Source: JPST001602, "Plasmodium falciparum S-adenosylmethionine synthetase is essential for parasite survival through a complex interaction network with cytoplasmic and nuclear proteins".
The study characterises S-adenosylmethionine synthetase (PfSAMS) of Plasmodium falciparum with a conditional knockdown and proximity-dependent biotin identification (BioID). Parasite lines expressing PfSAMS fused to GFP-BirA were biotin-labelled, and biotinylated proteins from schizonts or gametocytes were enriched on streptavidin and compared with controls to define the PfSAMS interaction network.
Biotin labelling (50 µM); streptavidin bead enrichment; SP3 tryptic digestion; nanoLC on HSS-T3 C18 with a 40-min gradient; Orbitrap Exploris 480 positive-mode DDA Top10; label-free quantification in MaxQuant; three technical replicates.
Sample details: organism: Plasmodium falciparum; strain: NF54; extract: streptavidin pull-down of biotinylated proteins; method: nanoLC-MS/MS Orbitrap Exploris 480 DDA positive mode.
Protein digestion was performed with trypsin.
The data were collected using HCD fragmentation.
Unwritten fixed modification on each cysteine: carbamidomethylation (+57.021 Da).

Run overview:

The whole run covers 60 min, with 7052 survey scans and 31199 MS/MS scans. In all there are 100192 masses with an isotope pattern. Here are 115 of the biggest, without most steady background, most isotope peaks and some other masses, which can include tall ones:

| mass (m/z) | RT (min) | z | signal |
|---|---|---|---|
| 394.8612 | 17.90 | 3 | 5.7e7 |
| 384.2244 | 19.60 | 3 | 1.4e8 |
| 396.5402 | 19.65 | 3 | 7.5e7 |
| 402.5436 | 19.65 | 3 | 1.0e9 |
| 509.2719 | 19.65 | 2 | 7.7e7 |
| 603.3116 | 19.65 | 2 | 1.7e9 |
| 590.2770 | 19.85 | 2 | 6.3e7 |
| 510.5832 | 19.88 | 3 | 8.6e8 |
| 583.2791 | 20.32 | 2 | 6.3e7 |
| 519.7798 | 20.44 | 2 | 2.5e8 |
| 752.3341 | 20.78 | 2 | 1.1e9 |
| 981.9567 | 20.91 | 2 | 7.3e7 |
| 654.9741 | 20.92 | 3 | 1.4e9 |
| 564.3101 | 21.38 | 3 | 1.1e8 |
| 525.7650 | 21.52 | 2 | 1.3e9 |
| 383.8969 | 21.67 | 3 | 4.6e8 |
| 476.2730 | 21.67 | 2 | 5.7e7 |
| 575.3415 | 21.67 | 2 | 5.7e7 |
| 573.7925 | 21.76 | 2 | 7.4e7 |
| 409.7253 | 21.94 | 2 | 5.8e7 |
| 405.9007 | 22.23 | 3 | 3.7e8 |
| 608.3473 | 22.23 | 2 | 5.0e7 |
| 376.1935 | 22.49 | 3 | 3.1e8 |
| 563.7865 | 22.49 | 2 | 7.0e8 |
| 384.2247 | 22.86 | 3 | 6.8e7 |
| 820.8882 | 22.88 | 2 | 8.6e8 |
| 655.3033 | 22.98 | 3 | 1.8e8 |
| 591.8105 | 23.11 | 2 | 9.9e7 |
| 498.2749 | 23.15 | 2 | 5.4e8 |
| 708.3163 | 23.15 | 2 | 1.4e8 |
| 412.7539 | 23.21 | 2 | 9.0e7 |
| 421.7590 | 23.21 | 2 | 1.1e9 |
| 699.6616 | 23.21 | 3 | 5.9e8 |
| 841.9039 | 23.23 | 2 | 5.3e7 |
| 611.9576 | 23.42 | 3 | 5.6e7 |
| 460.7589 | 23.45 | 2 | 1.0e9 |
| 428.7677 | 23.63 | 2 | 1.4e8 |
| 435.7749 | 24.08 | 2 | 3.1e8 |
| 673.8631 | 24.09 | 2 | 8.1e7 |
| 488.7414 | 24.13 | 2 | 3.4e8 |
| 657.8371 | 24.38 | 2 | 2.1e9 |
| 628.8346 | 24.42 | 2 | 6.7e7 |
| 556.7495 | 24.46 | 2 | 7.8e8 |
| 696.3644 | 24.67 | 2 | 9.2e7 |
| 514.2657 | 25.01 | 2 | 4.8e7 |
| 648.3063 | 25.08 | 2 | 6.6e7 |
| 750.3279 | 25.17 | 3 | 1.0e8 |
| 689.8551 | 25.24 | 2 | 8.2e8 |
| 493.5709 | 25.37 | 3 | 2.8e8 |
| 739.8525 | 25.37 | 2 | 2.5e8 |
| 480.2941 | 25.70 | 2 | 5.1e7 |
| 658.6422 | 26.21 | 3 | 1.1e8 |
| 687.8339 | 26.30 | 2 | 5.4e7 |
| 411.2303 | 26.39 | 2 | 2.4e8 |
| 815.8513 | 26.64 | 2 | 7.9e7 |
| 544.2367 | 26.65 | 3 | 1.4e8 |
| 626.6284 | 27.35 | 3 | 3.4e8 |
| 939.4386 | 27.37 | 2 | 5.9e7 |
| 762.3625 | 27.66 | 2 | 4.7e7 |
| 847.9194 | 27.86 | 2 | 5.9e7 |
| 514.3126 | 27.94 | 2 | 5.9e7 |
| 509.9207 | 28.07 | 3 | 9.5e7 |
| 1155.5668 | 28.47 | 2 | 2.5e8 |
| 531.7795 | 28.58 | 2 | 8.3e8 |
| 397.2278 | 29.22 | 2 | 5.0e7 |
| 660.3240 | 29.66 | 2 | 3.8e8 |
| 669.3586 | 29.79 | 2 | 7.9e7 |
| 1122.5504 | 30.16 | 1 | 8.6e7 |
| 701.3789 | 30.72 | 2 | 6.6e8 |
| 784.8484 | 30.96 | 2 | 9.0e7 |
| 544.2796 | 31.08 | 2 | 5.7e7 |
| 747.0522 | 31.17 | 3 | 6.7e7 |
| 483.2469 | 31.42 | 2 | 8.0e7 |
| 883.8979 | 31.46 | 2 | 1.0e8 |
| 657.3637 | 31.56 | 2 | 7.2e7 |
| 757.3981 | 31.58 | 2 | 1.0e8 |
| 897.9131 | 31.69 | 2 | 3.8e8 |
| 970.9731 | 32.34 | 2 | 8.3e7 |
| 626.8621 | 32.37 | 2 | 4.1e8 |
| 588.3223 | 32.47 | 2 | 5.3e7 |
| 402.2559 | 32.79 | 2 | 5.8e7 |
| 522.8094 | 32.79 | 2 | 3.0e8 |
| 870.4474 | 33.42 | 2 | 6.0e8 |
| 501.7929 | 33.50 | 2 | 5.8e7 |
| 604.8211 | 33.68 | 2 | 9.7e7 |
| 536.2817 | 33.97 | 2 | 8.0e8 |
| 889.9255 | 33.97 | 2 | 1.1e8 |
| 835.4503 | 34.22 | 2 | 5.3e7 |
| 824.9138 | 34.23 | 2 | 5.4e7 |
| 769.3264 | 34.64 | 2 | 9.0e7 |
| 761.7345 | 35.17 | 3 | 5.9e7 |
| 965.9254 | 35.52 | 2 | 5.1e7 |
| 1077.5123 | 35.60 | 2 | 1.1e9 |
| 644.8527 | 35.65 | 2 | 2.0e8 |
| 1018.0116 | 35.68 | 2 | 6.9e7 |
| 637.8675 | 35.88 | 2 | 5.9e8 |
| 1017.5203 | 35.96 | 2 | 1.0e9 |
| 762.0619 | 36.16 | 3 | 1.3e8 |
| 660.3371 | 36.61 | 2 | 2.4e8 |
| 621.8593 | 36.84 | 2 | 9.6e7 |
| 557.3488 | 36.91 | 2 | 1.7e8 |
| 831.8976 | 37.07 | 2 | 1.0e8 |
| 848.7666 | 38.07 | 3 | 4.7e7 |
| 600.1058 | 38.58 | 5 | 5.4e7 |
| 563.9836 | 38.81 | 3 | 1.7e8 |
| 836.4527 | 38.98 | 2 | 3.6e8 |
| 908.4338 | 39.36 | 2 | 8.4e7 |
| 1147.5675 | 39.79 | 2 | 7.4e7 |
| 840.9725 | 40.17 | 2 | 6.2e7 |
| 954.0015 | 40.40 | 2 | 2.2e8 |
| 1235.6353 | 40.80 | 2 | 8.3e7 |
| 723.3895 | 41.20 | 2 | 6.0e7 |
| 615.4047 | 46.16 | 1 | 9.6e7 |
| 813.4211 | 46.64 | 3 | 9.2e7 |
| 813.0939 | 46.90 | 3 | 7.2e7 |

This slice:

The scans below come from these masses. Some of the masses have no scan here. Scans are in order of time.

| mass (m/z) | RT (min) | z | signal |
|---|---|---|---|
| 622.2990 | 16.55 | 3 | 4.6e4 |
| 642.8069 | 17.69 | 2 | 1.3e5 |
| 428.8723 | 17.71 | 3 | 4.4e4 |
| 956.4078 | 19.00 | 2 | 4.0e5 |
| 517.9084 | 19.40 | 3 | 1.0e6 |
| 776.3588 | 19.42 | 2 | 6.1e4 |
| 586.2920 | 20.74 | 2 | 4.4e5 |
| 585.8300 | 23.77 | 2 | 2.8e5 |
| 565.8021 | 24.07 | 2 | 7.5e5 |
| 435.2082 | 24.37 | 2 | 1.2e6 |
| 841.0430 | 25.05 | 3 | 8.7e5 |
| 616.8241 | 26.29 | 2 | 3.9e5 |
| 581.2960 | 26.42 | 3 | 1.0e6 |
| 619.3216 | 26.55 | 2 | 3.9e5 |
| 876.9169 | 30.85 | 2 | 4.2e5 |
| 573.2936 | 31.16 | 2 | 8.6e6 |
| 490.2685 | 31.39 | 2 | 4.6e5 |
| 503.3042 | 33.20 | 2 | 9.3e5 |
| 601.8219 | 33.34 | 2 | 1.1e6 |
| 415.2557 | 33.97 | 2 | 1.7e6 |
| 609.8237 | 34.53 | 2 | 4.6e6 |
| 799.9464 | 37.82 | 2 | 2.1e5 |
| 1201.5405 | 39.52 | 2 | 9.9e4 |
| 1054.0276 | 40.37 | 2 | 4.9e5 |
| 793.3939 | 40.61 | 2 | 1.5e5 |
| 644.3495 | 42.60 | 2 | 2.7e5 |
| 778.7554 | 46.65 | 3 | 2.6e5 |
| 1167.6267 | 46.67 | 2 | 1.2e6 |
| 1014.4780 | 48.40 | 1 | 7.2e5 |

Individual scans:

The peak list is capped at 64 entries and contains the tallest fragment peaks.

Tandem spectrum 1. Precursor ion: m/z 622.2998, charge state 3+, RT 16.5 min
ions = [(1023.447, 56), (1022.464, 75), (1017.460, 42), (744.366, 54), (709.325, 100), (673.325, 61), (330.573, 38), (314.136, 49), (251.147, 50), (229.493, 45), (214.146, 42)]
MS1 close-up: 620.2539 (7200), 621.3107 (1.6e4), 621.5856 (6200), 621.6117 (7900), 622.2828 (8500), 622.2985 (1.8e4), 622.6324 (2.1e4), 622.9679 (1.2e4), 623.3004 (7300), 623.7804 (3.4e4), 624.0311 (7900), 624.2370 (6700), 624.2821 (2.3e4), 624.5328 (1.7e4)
Interpretation: ATGNHDIPTDVASTNSHK (weak, 60%)
Labelled peaks:
m/z 673.325: y6
m/z 744.366: y7
m/z 709.325: b7
m/z 1022.464: b10
m/z 314.136: int(PTD)

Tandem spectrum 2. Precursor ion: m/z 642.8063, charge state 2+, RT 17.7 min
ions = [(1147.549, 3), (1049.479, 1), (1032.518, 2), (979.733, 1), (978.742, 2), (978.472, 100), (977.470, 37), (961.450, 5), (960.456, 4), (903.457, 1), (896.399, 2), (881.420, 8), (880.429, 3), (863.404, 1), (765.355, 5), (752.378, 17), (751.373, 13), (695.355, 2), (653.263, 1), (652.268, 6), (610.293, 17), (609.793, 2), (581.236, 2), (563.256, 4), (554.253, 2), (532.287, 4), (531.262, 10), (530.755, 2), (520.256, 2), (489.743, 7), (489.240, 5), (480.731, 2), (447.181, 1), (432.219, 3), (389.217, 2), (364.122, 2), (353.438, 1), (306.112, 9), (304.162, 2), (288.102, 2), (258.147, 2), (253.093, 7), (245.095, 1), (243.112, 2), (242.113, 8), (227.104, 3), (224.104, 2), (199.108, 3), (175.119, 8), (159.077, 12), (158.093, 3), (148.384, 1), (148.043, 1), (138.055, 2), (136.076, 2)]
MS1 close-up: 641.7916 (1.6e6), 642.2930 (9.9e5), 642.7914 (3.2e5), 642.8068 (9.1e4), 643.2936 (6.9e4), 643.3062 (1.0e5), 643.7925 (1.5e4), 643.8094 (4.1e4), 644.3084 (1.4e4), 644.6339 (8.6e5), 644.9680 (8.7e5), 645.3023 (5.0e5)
Interpretation: HDEAQALMNQK (strong, 90%)
Labelled peaks:
m/z 389.217: y3
m/z 520.256: y4
m/z 903.457: y8
m/z 1032.518: y9
m/z 1147.549: y10
m/z 253.093: b2
m/z 581.236: b5
m/z 652.268: b6
m/z 765.355: b7
m/z 896.399: b8
m/z 258.147: y2-NH3
m/z 364.122: b3-H2O
Probable co-eluting peptide: SAM(+15.99)PEGYVQER, charge 2, m/z 641.79; its peaks: b2 159.077, y1 175.119, y2 304.162, b3 306.112, y3 432.219, y6 751.373, y8 977.470

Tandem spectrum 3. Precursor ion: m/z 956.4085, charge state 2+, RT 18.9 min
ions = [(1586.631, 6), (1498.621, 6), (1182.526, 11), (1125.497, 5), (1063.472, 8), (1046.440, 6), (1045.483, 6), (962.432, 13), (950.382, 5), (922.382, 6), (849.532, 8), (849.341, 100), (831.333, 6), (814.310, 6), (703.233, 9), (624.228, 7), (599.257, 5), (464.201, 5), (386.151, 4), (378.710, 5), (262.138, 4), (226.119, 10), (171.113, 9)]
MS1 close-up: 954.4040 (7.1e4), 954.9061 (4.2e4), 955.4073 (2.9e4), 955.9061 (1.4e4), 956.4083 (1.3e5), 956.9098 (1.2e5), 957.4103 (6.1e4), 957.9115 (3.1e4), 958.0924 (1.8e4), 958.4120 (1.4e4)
Interpretation: TPQSNSDGYIPQCSDDK (very strong, 99%)
Labelled peaks:
m/z 262.138: y2
m/z 464.201: y4
m/z 624.228: y5
m/z 849.341: y7
m/z 962.432: y8
m/z 1125.497: y9
m/z 1182.526: y10
m/z 1498.621: y13
m/z 950.382: b9
m/z 1063.472: b10
m/z 831.333: y7-H2O
m/z 1046.440: b10-NH3
m/z 171.113: a2
m/z 226.119: int(PQ)
m/z 386.151: int(PQC)
m/z 703.233: int(PQCSDD)

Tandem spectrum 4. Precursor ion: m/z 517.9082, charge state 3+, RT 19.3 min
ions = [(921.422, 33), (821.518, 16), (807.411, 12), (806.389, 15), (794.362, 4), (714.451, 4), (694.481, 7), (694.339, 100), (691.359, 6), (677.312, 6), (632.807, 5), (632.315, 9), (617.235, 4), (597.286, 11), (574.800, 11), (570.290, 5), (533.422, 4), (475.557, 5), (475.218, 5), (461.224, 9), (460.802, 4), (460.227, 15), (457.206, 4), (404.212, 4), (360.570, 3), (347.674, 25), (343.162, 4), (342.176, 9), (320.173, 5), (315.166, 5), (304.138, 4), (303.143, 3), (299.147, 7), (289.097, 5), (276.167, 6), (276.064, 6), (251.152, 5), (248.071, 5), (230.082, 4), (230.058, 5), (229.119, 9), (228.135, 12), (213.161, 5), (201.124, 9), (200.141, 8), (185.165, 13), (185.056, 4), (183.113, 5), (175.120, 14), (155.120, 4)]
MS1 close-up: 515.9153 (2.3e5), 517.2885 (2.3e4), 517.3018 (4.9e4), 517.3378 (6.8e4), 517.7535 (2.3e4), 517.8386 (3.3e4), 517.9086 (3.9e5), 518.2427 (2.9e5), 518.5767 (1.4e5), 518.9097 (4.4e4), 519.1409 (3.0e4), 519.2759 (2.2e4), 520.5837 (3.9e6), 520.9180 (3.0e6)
Interpretation: GACDGGLNIPHGNNR (very strong, 99%)
Labelled peaks:
m/z 175.120: y1
m/z 460.227: y4
m/z 597.286: y5
m/z 299.147: y5++
m/z 694.339: y6
m/z 347.674: y6++
m/z 404.212: y7++
m/z 574.800: y11++
m/z 632.315: y12++
m/z 475.218: y13+++
m/z 289.097: b3
m/z 677.312: y6-NH3
m/z 200.141: int(LN-CO)
m/z 228.135: int(LN)
m/z 248.071: int(CD-CO)
m/z 276.064: int(CD)
m/z 342.176: int(GGLN)
m/z 343.162: int(DGGL)
m/z 475.557: y13+++ M+1

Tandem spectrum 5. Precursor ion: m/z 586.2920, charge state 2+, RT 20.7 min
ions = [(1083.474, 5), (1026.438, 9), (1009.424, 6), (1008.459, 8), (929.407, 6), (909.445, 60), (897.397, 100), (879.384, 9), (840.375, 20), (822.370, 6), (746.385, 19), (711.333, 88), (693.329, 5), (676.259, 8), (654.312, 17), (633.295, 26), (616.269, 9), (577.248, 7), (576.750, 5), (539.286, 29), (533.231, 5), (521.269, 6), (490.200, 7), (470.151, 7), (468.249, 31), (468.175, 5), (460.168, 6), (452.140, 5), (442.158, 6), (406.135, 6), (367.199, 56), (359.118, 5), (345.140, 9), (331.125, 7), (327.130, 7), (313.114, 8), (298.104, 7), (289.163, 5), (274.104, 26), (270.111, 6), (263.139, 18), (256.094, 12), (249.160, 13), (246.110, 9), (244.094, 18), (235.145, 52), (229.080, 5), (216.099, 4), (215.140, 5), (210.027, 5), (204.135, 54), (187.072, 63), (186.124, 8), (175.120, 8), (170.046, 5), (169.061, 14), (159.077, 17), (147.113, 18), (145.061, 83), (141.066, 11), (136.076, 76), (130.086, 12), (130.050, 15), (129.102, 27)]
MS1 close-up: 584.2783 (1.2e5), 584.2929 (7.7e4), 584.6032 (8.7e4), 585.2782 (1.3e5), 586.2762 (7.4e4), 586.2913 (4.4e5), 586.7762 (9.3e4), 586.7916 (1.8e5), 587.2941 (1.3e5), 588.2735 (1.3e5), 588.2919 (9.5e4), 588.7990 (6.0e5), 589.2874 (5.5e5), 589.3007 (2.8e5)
Interpretation: YVYINTENR (very strong, 98%)
Labelled peaks:
m/z 175.120: y1
m/z 289.163: y2
m/z 633.295: y5
m/z 746.385: y6
m/z 909.445: y7
m/z 263.139: b2
m/z 539.286: b4
m/z 616.269: y5-NH3
m/z 521.269: b4-H2O
m/z 235.145: a2
m/z 327.130: int(NTE-H2O)
m/z 345.140: int(NTE)
m/z 136.076: imm(Y)

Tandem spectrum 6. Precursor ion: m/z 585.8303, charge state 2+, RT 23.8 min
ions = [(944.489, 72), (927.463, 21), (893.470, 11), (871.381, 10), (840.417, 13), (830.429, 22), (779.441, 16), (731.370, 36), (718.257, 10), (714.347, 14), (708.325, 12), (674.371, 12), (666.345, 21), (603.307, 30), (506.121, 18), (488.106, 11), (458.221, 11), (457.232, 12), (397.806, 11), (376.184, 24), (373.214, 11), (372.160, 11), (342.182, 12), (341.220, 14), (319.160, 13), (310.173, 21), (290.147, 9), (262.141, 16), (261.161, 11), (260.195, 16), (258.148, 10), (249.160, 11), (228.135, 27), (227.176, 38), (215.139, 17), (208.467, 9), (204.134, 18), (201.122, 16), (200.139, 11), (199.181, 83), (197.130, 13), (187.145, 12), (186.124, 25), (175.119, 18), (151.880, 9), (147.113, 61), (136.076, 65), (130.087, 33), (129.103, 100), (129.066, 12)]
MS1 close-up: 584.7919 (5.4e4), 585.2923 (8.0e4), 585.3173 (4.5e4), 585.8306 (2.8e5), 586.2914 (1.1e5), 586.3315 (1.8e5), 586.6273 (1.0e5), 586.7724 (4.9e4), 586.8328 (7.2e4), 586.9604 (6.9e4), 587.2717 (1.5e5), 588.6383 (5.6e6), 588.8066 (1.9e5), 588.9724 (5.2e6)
Interpretation: LLNVQNINDK (very strong, 99%)
Labelled peaks:
m/z 147.113: y1
m/z 262.141: y2
m/z 376.184: y3
m/z 603.307: y5
m/z 731.370: y6
m/z 830.429: y7
m/z 944.489: y8
m/z 227.176: b2
m/z 341.220: b3
m/z 129.103: y1-H2O
m/z 130.087: y1-NH3
m/z 714.347: y6-NH3
m/z 927.463: y8-NH3
m/z 199.181: a2
m/z 200.139: int(LN-CO)
m/z 228.135: int(LN)

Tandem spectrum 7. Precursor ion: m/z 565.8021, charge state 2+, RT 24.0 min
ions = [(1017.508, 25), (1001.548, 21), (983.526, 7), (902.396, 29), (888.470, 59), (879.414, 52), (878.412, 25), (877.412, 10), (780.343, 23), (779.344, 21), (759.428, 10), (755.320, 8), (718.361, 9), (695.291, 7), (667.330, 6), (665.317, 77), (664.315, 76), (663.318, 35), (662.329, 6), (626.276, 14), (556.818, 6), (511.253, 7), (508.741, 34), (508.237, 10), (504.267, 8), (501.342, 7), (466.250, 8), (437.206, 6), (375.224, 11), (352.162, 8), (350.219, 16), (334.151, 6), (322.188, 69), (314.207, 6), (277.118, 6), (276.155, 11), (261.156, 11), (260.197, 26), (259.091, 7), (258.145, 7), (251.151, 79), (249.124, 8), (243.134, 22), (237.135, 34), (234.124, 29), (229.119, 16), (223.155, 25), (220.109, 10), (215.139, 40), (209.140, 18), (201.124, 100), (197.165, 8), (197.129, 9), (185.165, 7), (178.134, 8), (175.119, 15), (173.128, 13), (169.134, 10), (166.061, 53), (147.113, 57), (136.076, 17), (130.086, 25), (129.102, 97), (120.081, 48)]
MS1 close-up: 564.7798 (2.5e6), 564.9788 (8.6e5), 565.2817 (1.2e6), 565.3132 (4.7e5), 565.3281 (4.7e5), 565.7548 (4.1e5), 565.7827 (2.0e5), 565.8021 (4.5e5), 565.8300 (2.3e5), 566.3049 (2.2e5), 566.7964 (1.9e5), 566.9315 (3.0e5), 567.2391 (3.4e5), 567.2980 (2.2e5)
Interpretation: IEEEELQLK (very strong, 99%)
Labelled peaks:
m/z 147.113: y1
m/z 260.197: y2
m/z 501.342: y4
m/z 759.428: y6
m/z 888.470: y7
m/z 1017.508: y8
m/z 243.134: b2
m/z 129.102: y1-H2O
m/z 130.086: y1-NH3
m/z 215.139: a2
Probable co-eluting peptide: DIFEDSYNK, charge 2, m/z 565.76; its peaks: b2 229.119, y2 261.156, y4 511.253, y5 626.276, y6 755.320, y7 902.396

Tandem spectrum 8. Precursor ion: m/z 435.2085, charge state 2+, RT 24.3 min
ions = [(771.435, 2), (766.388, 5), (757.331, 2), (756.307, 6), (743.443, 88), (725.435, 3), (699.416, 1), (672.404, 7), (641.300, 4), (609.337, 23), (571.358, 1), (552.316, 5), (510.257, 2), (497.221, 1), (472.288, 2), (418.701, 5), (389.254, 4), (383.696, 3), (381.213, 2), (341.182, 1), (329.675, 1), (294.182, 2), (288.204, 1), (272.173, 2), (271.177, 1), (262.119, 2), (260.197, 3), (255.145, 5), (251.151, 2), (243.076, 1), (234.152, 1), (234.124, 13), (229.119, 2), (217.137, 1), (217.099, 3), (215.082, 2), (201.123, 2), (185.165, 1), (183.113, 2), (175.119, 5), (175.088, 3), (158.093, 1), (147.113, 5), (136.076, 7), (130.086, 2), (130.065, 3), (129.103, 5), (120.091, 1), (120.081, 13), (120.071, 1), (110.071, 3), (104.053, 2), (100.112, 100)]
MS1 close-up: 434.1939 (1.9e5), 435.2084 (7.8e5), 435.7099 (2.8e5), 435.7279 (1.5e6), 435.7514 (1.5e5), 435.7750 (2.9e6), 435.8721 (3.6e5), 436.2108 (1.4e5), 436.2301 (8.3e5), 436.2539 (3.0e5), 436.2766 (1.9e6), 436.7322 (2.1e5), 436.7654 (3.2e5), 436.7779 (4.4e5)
Interpretation: IDMESFK (strong, 90%)
Labelled peaks:
m/z 147.113: y1
m/z 294.182: y2
m/z 381.213: y3
m/z 510.257: y4
m/z 641.300: y5
m/z 229.119: b2
m/z 129.103: y1-H2O
m/z 130.086: y1-NH3
m/z 201.123: a2
m/z 104.053: imm(M)
m/z 120.081: imm(F)

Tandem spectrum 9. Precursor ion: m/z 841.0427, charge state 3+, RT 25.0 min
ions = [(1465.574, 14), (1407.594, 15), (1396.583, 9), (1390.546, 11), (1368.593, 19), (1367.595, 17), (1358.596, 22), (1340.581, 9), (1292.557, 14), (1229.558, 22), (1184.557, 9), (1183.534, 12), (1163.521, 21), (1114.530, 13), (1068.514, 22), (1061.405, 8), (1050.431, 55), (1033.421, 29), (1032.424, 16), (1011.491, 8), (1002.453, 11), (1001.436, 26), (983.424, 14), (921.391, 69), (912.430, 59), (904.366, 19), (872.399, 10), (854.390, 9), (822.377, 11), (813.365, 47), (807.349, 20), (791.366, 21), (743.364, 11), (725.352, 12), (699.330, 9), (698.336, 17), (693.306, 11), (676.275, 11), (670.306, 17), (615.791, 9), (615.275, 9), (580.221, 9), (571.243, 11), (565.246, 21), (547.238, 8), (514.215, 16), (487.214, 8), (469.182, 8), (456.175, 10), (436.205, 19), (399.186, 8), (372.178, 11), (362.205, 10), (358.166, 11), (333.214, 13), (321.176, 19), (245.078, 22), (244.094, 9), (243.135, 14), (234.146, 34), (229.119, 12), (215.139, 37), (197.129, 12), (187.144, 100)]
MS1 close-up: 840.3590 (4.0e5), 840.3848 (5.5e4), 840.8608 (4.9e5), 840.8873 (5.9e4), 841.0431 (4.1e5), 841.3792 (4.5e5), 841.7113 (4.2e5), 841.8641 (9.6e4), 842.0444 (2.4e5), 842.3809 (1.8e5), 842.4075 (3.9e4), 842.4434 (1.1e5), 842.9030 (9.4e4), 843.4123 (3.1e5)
Interpretation: EKEDQIEEIDELENNQEDSSK (very strong, 99%)
Labelled peaks:
m/z 234.146: y2
m/z 321.176: y3
m/z 436.205: y4
m/z 565.246: y5
m/z 693.306: y6
m/z 807.349: y7
m/z 921.391: y8
m/z 1050.431: y9
m/z 1163.521: y10
m/z 1292.557: y11
m/z 1407.594: y12
m/z 743.364: b6
m/z 372.178: b6++
m/z 872.399: b7
m/z 1001.436: b8
m/z 1114.530: b9
m/z 1229.558: b10
m/z 615.275: b10++
m/z 1358.596: b11
m/z 547.238: y5-H2O
m/z 676.275: y6-NH3
m/z 904.366: y8-NH3
m/z 1032.424: y9-H2O
m/z 1033.421: y9-NH3
m/z 1390.546: y12-NH3
m/z 725.352: b6-H2O
m/z 854.390: b7-H2O
m/z 983.424: b8-H2O
m/z 1340.581: b11-H2O
m/z 215.139: int(IE-CO)
m/z 229.119: int(ID)
m/z 243.135: int(IE)
m/z 244.094: int(DQ)
m/z 245.078: int(ED)

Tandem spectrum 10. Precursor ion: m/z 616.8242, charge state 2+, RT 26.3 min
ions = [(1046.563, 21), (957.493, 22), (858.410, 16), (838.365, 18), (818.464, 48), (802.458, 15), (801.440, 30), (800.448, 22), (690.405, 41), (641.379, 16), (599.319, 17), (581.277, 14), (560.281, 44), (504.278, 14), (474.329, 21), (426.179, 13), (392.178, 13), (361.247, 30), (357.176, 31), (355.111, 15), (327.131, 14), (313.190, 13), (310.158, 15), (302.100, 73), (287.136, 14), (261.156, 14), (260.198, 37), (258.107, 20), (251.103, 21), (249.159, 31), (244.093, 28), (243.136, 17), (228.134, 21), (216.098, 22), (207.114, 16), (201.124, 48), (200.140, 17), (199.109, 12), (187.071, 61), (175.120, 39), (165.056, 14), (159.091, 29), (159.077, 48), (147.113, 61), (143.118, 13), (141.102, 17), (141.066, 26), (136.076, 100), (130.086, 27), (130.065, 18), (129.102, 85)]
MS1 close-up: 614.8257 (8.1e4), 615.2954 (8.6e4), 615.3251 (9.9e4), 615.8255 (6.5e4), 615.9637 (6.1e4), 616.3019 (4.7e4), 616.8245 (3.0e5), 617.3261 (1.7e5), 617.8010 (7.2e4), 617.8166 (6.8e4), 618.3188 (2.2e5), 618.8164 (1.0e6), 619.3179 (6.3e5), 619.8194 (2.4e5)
Interpretation: GEDIQSEITLK (very strong, 99%)
Labelled peaks:
m/z 147.113: y1
m/z 260.198: y2
m/z 361.247: y3
m/z 474.329: y4
m/z 690.405: y6
m/z 818.464: y7
m/z 187.071: b2
m/z 302.100: b3
m/z 129.102: y1-H2O
m/z 130.086: y1-NH3
m/z 800.448: y7-H2O
m/z 801.440: y7-NH3
m/z 159.077: a2
m/z 357.176: int(DIQ)

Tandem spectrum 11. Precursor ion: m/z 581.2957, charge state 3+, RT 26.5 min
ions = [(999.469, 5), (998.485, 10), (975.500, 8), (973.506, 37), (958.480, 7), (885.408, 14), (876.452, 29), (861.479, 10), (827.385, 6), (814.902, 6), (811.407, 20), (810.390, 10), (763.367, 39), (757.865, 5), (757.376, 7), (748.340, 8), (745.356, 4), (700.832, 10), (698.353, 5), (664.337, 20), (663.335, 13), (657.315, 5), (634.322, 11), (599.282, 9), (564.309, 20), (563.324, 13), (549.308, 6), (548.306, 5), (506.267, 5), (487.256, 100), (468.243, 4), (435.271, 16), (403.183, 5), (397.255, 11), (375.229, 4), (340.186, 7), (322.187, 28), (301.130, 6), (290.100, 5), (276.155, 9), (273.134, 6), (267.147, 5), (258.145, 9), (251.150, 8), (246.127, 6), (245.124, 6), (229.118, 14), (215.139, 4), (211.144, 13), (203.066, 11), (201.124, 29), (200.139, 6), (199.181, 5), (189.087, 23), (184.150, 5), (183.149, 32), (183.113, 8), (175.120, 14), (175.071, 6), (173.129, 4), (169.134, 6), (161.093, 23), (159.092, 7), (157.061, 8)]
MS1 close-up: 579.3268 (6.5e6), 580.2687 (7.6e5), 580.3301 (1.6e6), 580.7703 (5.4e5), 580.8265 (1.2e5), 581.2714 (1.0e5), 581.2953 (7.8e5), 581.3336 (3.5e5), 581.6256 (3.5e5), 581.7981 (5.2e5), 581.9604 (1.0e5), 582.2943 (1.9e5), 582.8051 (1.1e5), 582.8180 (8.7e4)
Interpretation: IDISSDIIHCNNNVK (strong, 90%)
Labelled peaks:
m/z 748.340: y6
m/z 885.408: y7
m/z 998.485: y8
m/z 657.315: y11++
m/z 700.832: y12++
m/z 757.376: y13++
m/z 229.118: b2
m/z 201.124: a2

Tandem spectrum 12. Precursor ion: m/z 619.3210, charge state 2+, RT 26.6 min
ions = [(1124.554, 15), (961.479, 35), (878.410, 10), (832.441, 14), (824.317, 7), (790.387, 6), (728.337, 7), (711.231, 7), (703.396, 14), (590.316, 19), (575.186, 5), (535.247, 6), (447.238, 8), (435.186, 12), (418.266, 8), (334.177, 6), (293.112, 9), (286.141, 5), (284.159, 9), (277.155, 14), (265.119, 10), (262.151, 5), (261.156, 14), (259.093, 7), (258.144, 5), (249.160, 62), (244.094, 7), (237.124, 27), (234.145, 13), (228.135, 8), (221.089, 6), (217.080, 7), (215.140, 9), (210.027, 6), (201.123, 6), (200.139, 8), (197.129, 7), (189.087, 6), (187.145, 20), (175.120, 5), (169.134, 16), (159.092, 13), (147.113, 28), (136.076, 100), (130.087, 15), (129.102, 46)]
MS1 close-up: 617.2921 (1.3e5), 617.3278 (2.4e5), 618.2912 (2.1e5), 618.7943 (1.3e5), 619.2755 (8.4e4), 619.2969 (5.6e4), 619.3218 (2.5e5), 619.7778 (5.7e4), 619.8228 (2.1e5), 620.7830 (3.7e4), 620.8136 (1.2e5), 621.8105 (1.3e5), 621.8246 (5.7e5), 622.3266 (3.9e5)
Interpretation: LYEELGDAISK (very strong, 99%)
Labelled peaks:
m/z 147.113: y1
m/z 234.145: y2
m/z 418.266: y4
m/z 590.316: y6
m/z 703.396: y7
m/z 832.441: y8
m/z 961.479: y9
m/z 1124.554: y10
m/z 277.155: b2
m/z 129.102: y1-H2O
m/z 130.087: y1-NH3
m/z 258.144: y5-H2O++
m/z 249.160: a2
m/z 201.123: int(IS)
m/z 244.094: int(GDA)
m/z 259.093: int(EE)
m/z 265.119: int(YE-CO)
m/z 286.141: int(LGD)
m/z 293.112: int(YE)
m/z 136.076: imm(Y)

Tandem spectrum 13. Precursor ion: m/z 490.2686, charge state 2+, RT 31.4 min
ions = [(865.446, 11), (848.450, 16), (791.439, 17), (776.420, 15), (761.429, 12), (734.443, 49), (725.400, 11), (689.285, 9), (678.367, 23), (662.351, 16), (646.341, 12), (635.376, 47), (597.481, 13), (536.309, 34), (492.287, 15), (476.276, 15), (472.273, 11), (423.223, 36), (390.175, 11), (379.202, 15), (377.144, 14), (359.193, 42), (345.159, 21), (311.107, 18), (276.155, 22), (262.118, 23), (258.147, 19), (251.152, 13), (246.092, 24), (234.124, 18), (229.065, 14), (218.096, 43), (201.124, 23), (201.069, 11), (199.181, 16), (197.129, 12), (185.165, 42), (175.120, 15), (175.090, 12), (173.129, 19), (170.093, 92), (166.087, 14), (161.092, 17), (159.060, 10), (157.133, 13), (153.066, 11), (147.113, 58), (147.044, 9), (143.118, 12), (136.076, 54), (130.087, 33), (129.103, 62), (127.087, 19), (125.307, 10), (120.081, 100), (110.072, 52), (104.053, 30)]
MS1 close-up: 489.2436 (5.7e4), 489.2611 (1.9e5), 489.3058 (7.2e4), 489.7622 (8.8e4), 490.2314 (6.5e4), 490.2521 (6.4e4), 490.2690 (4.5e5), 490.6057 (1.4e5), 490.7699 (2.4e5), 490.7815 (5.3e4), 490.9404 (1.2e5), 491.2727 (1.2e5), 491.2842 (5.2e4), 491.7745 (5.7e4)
Interpretation: NMVVLFEK (very strong, 99%)
Labelled peaks:
m/z 147.113: y1
m/z 276.155: y2
m/z 423.223: y3
m/z 536.309: y4
m/z 635.376: y5
m/z 734.443: y6
m/z 246.092: b2
m/z 345.159: b3
m/z 129.103: y1-H2O
m/z 130.087: y1-NH3
m/z 258.147: y2-H2O
m/z 848.450: y7-NH3
m/z 229.065: b2-NH3
m/z 218.096: a2
m/z 104.053: imm(M)
m/z 120.081: imm(F)
Probable co-eluting peptide: VLIHDFVSSLPDK, charge 3, m/z 490.61; its peaks: y3 359.193, y4 472.273, y6 646.341, b6 725.400

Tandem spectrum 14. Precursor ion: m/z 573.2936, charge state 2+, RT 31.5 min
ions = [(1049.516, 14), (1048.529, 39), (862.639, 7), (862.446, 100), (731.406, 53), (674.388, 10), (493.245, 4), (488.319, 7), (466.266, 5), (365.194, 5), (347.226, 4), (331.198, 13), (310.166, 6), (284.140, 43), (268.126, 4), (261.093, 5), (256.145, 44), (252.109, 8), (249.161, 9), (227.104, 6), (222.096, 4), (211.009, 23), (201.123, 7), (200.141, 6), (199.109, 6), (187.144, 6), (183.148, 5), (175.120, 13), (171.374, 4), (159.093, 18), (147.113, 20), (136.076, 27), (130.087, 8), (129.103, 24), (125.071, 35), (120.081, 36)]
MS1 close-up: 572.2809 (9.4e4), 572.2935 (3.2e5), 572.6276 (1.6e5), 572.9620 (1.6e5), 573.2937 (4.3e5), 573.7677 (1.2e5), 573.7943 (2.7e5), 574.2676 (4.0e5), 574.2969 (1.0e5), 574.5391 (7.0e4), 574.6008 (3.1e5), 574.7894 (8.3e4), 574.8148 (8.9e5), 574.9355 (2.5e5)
Interpretation: PWMGGEISLR (very strong, 99%)
Labelled peaks:
m/z 175.120: y1
m/z 488.319: y4
m/z 674.388: y6
m/z 731.406: y7
m/z 862.446: y8
m/z 1048.529: y9
m/z 284.140: b2
m/z 256.145: a2
m/z 201.123: int(IS)
m/z 159.093: imm(W)

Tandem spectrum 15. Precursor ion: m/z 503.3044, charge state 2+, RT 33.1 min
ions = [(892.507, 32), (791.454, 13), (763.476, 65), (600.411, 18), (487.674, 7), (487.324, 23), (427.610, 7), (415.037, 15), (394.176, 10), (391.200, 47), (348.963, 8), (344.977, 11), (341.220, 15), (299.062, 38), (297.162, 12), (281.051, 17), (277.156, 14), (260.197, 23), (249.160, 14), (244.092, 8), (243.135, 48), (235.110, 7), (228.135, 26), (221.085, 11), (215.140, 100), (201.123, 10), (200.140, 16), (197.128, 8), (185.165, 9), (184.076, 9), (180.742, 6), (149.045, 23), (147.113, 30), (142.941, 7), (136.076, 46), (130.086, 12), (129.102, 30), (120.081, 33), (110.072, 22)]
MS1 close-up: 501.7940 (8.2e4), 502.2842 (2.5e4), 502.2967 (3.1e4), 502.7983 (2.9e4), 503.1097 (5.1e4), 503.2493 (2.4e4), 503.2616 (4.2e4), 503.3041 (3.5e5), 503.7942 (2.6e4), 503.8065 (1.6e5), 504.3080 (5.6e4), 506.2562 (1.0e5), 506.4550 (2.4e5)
Interpretation: LEYINILK (very strong, 99%)
Labelled peaks:
m/z 147.113: y1
m/z 260.197: y2
m/z 487.324: y4
m/z 600.411: y5
m/z 763.476: y6
m/z 892.507: y7
m/z 243.135: b2
m/z 129.102: y1-H2O
m/z 130.086: y1-NH3
m/z 215.140: a2
m/z 200.140: int(IN-CO)
m/z 228.135: int(IN)
m/z 249.160: int(YI-CO)
m/z 277.156: int(YI)
m/z 341.220: int(INI)
m/z 391.200: int(YIN)
m/z 136.076: imm(Y)

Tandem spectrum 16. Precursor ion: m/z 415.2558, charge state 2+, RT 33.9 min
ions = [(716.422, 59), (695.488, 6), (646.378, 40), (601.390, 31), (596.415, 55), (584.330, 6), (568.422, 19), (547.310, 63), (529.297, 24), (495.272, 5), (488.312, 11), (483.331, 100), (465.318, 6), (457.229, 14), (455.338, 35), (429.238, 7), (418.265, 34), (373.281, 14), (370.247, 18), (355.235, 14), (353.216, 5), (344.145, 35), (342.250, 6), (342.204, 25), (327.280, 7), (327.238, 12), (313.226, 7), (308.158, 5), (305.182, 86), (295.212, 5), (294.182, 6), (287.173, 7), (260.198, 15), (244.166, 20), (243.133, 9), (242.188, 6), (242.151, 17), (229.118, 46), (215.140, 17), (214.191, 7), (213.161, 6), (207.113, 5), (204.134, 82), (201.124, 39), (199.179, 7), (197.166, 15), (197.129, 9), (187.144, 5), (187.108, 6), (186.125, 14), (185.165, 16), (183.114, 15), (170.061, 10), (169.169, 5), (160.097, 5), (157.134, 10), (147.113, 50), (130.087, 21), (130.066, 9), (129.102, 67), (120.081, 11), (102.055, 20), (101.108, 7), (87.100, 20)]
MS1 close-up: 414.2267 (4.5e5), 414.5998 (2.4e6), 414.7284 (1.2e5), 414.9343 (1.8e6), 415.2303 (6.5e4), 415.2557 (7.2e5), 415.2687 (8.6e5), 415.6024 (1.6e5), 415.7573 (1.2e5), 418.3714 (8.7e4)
Interpretation: LDLDLLK (weak, 45%); IDIDLLK (weak, 45%)
Leucine and isoleucine cannot be told apart here.
Labelled peaks under the best match:
m/z 147.113: y1
m/z 260.198: y2
m/z 373.281: y3
m/z 488.312: y4
m/z 601.390: y5
m/z 716.422: y6
m/z 229.118: b2
m/z 342.204: b3
m/z 457.229: b4
m/z 129.102: y1-H2O
m/z 130.087: y1-NH3
m/z 201.124: a2
m/z 429.238: a4
m/z 344.145: int(DLD)
m/z 101.108: imm(K)
Probable co-eluting peptide: KLAGILVELTGK, charge 3, m/z 414.60; its peaks: y2 204.134, b2 242.188, y3 305.182, b3 313.226, b4 370.247, y4 418.265, b5 483.331, y5 547.310, b6 596.415, y6 646.378

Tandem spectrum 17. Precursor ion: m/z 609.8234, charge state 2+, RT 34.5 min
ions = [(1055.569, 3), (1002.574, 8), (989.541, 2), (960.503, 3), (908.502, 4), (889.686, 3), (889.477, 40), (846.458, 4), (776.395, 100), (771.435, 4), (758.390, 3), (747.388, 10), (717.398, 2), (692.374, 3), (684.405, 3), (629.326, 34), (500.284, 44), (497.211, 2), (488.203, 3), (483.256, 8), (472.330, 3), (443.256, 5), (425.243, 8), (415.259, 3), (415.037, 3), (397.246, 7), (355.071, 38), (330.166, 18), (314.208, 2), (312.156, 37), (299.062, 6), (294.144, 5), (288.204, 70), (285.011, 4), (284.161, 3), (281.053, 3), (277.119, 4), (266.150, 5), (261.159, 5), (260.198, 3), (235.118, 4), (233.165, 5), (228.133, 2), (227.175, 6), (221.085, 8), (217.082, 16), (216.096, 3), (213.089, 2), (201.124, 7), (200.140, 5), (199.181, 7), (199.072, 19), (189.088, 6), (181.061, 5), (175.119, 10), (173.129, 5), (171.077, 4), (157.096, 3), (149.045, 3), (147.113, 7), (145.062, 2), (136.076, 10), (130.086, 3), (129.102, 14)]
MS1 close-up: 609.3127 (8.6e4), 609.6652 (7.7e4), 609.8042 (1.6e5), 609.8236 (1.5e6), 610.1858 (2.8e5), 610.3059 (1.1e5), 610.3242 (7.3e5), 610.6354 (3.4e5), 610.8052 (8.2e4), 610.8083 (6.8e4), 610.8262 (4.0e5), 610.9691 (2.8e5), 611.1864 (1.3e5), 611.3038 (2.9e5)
Interpretation: ESLLFEPDLR (very strong, 99%)
Labelled peaks:
m/z 175.119: y1
m/z 288.204: y2
m/z 500.284: y4
m/z 629.326: y5
m/z 776.395: y6
m/z 889.477: y7
m/z 217.082: b2
m/z 330.166: b3
m/z 443.256: b4
m/z 483.256: y4-NH3
m/z 758.390: y6-H2O
m/z 199.072: b2-H2O
m/z 312.156: b3-H2O
m/z 425.243: b4-H2O
m/z 189.088: a2
m/z 415.259: a4
m/z 173.129: int(SL-CO)
m/z 199.181: int(LL-CO)
m/z 201.124: int(SL)
m/z 213.089: int(PD)
m/z 227.175: int(LL)
m/z 233.165: int(LF-CO)
m/z 261.159: int(LF)
m/z 277.119: int(FE)
m/z 314.208: int(SLL)
Probable co-eluting peptide: GVTSVSQIFHSPDLAIR, charge 3, m/z 609.67; its peaks: b2 157.096, y6 684.405, y7 771.435, y8 908.502, y9 1055.569

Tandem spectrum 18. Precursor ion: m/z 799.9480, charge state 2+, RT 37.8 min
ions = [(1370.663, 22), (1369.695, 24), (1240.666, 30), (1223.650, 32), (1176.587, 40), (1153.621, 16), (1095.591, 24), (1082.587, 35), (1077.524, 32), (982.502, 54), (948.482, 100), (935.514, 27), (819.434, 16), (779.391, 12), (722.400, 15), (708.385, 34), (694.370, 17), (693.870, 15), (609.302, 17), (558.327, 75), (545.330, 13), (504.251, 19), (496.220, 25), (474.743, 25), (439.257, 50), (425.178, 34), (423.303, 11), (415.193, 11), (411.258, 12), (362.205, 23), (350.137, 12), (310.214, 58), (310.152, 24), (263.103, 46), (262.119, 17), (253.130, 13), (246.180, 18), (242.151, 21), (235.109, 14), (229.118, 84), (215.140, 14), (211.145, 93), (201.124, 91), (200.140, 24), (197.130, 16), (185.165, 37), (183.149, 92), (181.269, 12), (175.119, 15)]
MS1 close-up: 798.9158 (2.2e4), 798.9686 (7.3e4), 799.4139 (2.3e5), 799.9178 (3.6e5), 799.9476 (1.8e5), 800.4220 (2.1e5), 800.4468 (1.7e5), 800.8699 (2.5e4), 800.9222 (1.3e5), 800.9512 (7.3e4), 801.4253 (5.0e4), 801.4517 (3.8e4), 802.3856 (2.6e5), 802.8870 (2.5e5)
Interpretation: LVPIVEPEILADGPH (very strong, 99%)
Labelled peaks:
m/z 253.130: y2
m/z 310.152: y3
m/z 425.178: y4
m/z 496.220: y5
m/z 609.302: y6
m/z 948.482: y9
m/z 474.743: y9++
m/z 1077.524: y10
m/z 1176.587: y11
m/z 693.870: y13++
m/z 310.214: b3
m/z 423.303: b4
m/z 185.165: a2
m/z 439.257: int(PIVE)
m/z 694.370: y13++ M+1

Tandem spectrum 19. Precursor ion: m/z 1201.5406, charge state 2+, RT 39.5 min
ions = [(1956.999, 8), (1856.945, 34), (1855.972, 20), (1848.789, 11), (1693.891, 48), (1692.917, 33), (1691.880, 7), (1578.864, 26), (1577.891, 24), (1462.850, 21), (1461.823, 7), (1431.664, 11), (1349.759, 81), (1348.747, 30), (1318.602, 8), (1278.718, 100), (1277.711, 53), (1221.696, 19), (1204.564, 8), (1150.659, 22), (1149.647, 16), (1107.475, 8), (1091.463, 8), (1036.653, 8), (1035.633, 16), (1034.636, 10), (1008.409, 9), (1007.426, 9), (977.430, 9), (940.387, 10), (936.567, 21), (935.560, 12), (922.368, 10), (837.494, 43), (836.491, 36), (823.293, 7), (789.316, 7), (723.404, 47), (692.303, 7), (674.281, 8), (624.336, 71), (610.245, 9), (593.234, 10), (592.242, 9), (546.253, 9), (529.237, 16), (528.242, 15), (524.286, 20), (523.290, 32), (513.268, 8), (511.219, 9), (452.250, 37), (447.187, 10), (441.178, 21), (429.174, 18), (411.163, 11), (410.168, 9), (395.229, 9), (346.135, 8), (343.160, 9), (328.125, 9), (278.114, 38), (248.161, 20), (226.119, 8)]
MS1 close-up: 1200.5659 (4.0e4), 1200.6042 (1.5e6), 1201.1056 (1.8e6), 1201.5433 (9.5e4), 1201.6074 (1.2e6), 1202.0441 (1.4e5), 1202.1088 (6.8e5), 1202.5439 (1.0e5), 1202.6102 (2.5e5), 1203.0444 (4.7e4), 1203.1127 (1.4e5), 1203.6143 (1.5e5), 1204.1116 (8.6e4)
Interpretation: YNYICQELNLNFDEEYFK (strong, 85%)
Labelled peaks:
m/z 977.430: y7
m/z 1091.463: y8
m/z 1204.564: y9
m/z 1318.602: y10
m/z 1431.664: y11
m/z 1848.789: y14
m/z 278.114: b2
m/z 441.178: b3

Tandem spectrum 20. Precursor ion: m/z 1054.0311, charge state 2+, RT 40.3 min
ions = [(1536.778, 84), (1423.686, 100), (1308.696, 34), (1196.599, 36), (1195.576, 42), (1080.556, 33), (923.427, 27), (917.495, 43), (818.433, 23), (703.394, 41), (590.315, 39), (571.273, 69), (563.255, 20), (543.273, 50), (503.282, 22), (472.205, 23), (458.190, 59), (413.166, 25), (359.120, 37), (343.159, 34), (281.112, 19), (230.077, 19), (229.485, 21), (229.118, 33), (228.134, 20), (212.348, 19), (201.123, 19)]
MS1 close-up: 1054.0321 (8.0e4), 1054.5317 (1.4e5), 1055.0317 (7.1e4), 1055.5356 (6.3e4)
Interpretation: VEDNIIDLDYVDLSNLEK (very strong, 99%)
Labelled peaks:
m/z 503.282: y4
m/z 590.315: y5
m/z 703.394: y6
m/z 818.433: y7
m/z 917.495: y8
m/z 1080.556: y9
m/z 1195.576: y10
m/z 1423.686: y12
m/z 1536.778: y13
m/z 229.118: b2
m/z 458.190: b4
m/z 571.273: b5
m/z 201.123: a2
m/z 543.273: a5
m/z 228.134: int(NI)
m/z 230.077: int(DN)
m/z 343.159: int(DNI)
m/z 359.120: int(EDN)
m/z 472.205: int(EDNI)

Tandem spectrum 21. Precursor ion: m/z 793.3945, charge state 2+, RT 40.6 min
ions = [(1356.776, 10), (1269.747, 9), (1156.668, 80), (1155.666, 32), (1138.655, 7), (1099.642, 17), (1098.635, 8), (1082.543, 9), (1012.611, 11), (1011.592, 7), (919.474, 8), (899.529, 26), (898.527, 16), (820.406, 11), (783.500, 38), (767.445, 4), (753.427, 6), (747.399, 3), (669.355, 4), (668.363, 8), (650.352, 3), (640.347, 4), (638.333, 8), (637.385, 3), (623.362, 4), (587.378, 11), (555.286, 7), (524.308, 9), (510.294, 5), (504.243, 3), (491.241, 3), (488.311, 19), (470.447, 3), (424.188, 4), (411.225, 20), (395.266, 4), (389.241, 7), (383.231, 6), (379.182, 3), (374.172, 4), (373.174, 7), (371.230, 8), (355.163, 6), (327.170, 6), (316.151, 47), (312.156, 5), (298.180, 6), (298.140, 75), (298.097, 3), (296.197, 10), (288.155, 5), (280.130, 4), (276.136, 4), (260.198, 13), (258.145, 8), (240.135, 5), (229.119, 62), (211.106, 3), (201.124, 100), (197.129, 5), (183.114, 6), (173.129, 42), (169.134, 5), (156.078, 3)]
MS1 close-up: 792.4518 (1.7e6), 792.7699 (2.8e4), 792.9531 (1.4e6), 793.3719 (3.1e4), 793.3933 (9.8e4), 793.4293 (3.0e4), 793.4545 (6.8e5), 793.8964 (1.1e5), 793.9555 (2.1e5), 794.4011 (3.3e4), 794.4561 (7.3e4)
Interpretation: DLFQYVTDLENTK (strong, 90%)
Labelled peaks:
m/z 491.241: y4
m/z 820.406: y7
m/z 919.474: y8
m/z 1082.543: y9
m/z 229.119: b2
m/z 504.243: b4
m/z 211.106: b2-H2O
m/z 201.124: a2
m/z 298.140: int(VTD-H2O)
m/z 316.151: int(VTD)

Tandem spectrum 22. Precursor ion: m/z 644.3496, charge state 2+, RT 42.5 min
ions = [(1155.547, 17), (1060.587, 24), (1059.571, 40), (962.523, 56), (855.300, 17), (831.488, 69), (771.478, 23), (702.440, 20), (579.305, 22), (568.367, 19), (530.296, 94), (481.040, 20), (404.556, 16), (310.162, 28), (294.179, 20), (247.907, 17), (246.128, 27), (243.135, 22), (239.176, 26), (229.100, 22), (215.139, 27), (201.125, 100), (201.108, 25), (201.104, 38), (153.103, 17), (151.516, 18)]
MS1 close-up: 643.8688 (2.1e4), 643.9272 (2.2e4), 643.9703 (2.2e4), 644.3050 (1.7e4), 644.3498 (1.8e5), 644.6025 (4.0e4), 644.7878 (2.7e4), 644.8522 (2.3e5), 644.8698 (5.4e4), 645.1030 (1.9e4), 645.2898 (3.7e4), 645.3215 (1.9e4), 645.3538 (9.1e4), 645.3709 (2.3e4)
Interpretation: DIPMELSELLK (strong, 90%)
Labelled peaks:
m/z 702.440: y6
m/z 831.488: y7
m/z 962.523: y8
m/z 1059.571: y9
m/z 530.296: y9++
m/z 201.125: a2
m/z 201.104: int(PM-CO)
m/z 215.139: int(EL-CO)
m/z 229.100: int(PM)
m/z 243.135: int(EL)

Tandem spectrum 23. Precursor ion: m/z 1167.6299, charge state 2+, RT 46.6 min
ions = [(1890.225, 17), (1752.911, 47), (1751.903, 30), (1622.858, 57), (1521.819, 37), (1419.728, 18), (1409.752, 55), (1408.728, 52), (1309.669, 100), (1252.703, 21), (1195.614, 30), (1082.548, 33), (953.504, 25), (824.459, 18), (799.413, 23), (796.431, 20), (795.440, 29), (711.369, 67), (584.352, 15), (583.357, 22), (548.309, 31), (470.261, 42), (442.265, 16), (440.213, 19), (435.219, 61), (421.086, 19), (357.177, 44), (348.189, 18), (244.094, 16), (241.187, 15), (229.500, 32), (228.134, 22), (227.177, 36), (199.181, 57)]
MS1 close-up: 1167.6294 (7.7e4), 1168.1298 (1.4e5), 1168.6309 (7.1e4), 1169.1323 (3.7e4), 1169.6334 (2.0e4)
Interpretation: IIENLETLVNLEELYLSSNK (very strong, 99%)
Labelled peaks:
m/z 348.189: y3
m/z 435.219: y4
m/z 548.309: y5
m/z 711.369: y6
m/z 824.459: y7
m/z 953.504: y8
m/z 1082.548: y9
m/z 1195.614: y10
m/z 1309.669: y11
m/z 1408.728: y12
m/z 1521.819: y13
m/z 1622.858: y14
m/z 1751.903: y15
m/z 227.177: b2
m/z 470.261: b4
m/z 1252.703: b11
m/z 795.440: b7-H2O
m/z 199.181: a2
m/z 442.265: a4
m/z 228.134: int(NL)
m/z 244.094: int(EN)
m/z 357.177: int(IEN)
m/z 1752.911: y15 M+1

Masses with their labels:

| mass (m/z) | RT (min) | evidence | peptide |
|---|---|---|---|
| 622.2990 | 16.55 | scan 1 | ATGNHDIPTDVASTNSHK (uncertain) |
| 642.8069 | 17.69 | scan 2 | HDEAQALMNQK |
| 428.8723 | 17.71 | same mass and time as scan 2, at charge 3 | HDEAQALMNQK |
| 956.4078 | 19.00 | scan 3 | TPQSNSDGYIPQCSDDK |
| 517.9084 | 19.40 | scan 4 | GACDGGLNIPHGNNR |
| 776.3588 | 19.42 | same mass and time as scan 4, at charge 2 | GACDGGLNIPHGNNR |
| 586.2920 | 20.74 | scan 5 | YVYINTENR |
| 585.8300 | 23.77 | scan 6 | LLNVQNINDK |
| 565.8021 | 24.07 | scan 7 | IEEEELQLK |
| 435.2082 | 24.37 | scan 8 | IDMESFK |
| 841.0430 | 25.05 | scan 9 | EKEDQIEEIDELENNQEDSSK |
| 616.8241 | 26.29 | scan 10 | GEDIQSEITLK |
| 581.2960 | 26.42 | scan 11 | IDISSDIIHCNNNVK |
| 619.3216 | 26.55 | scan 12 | LYEELGDAISK |
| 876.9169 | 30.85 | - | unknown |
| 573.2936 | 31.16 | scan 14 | PWMGGEISLR |
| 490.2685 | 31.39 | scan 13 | NMVVLFEK |
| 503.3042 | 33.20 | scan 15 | LEYINILK |
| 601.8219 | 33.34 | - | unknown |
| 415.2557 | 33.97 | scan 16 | LDLDLLK (I or L uncertain) |
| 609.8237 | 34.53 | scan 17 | ESLLFEPDLR |
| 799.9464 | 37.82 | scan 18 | LVPIVEPEILADGPH |
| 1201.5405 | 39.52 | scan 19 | YNYICQELNLNFDEEYFK |
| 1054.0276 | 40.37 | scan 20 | VEDNIIDLDYVDLSNLEK |
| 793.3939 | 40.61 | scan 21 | DLFQYVTDLENTK |
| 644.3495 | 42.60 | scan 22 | DIPMELSELLK |
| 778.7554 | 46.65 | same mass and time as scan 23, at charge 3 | IIENLETLVNLEELYLSSNK |
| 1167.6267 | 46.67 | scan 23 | IIENLETLVNLEELYLSSNK |
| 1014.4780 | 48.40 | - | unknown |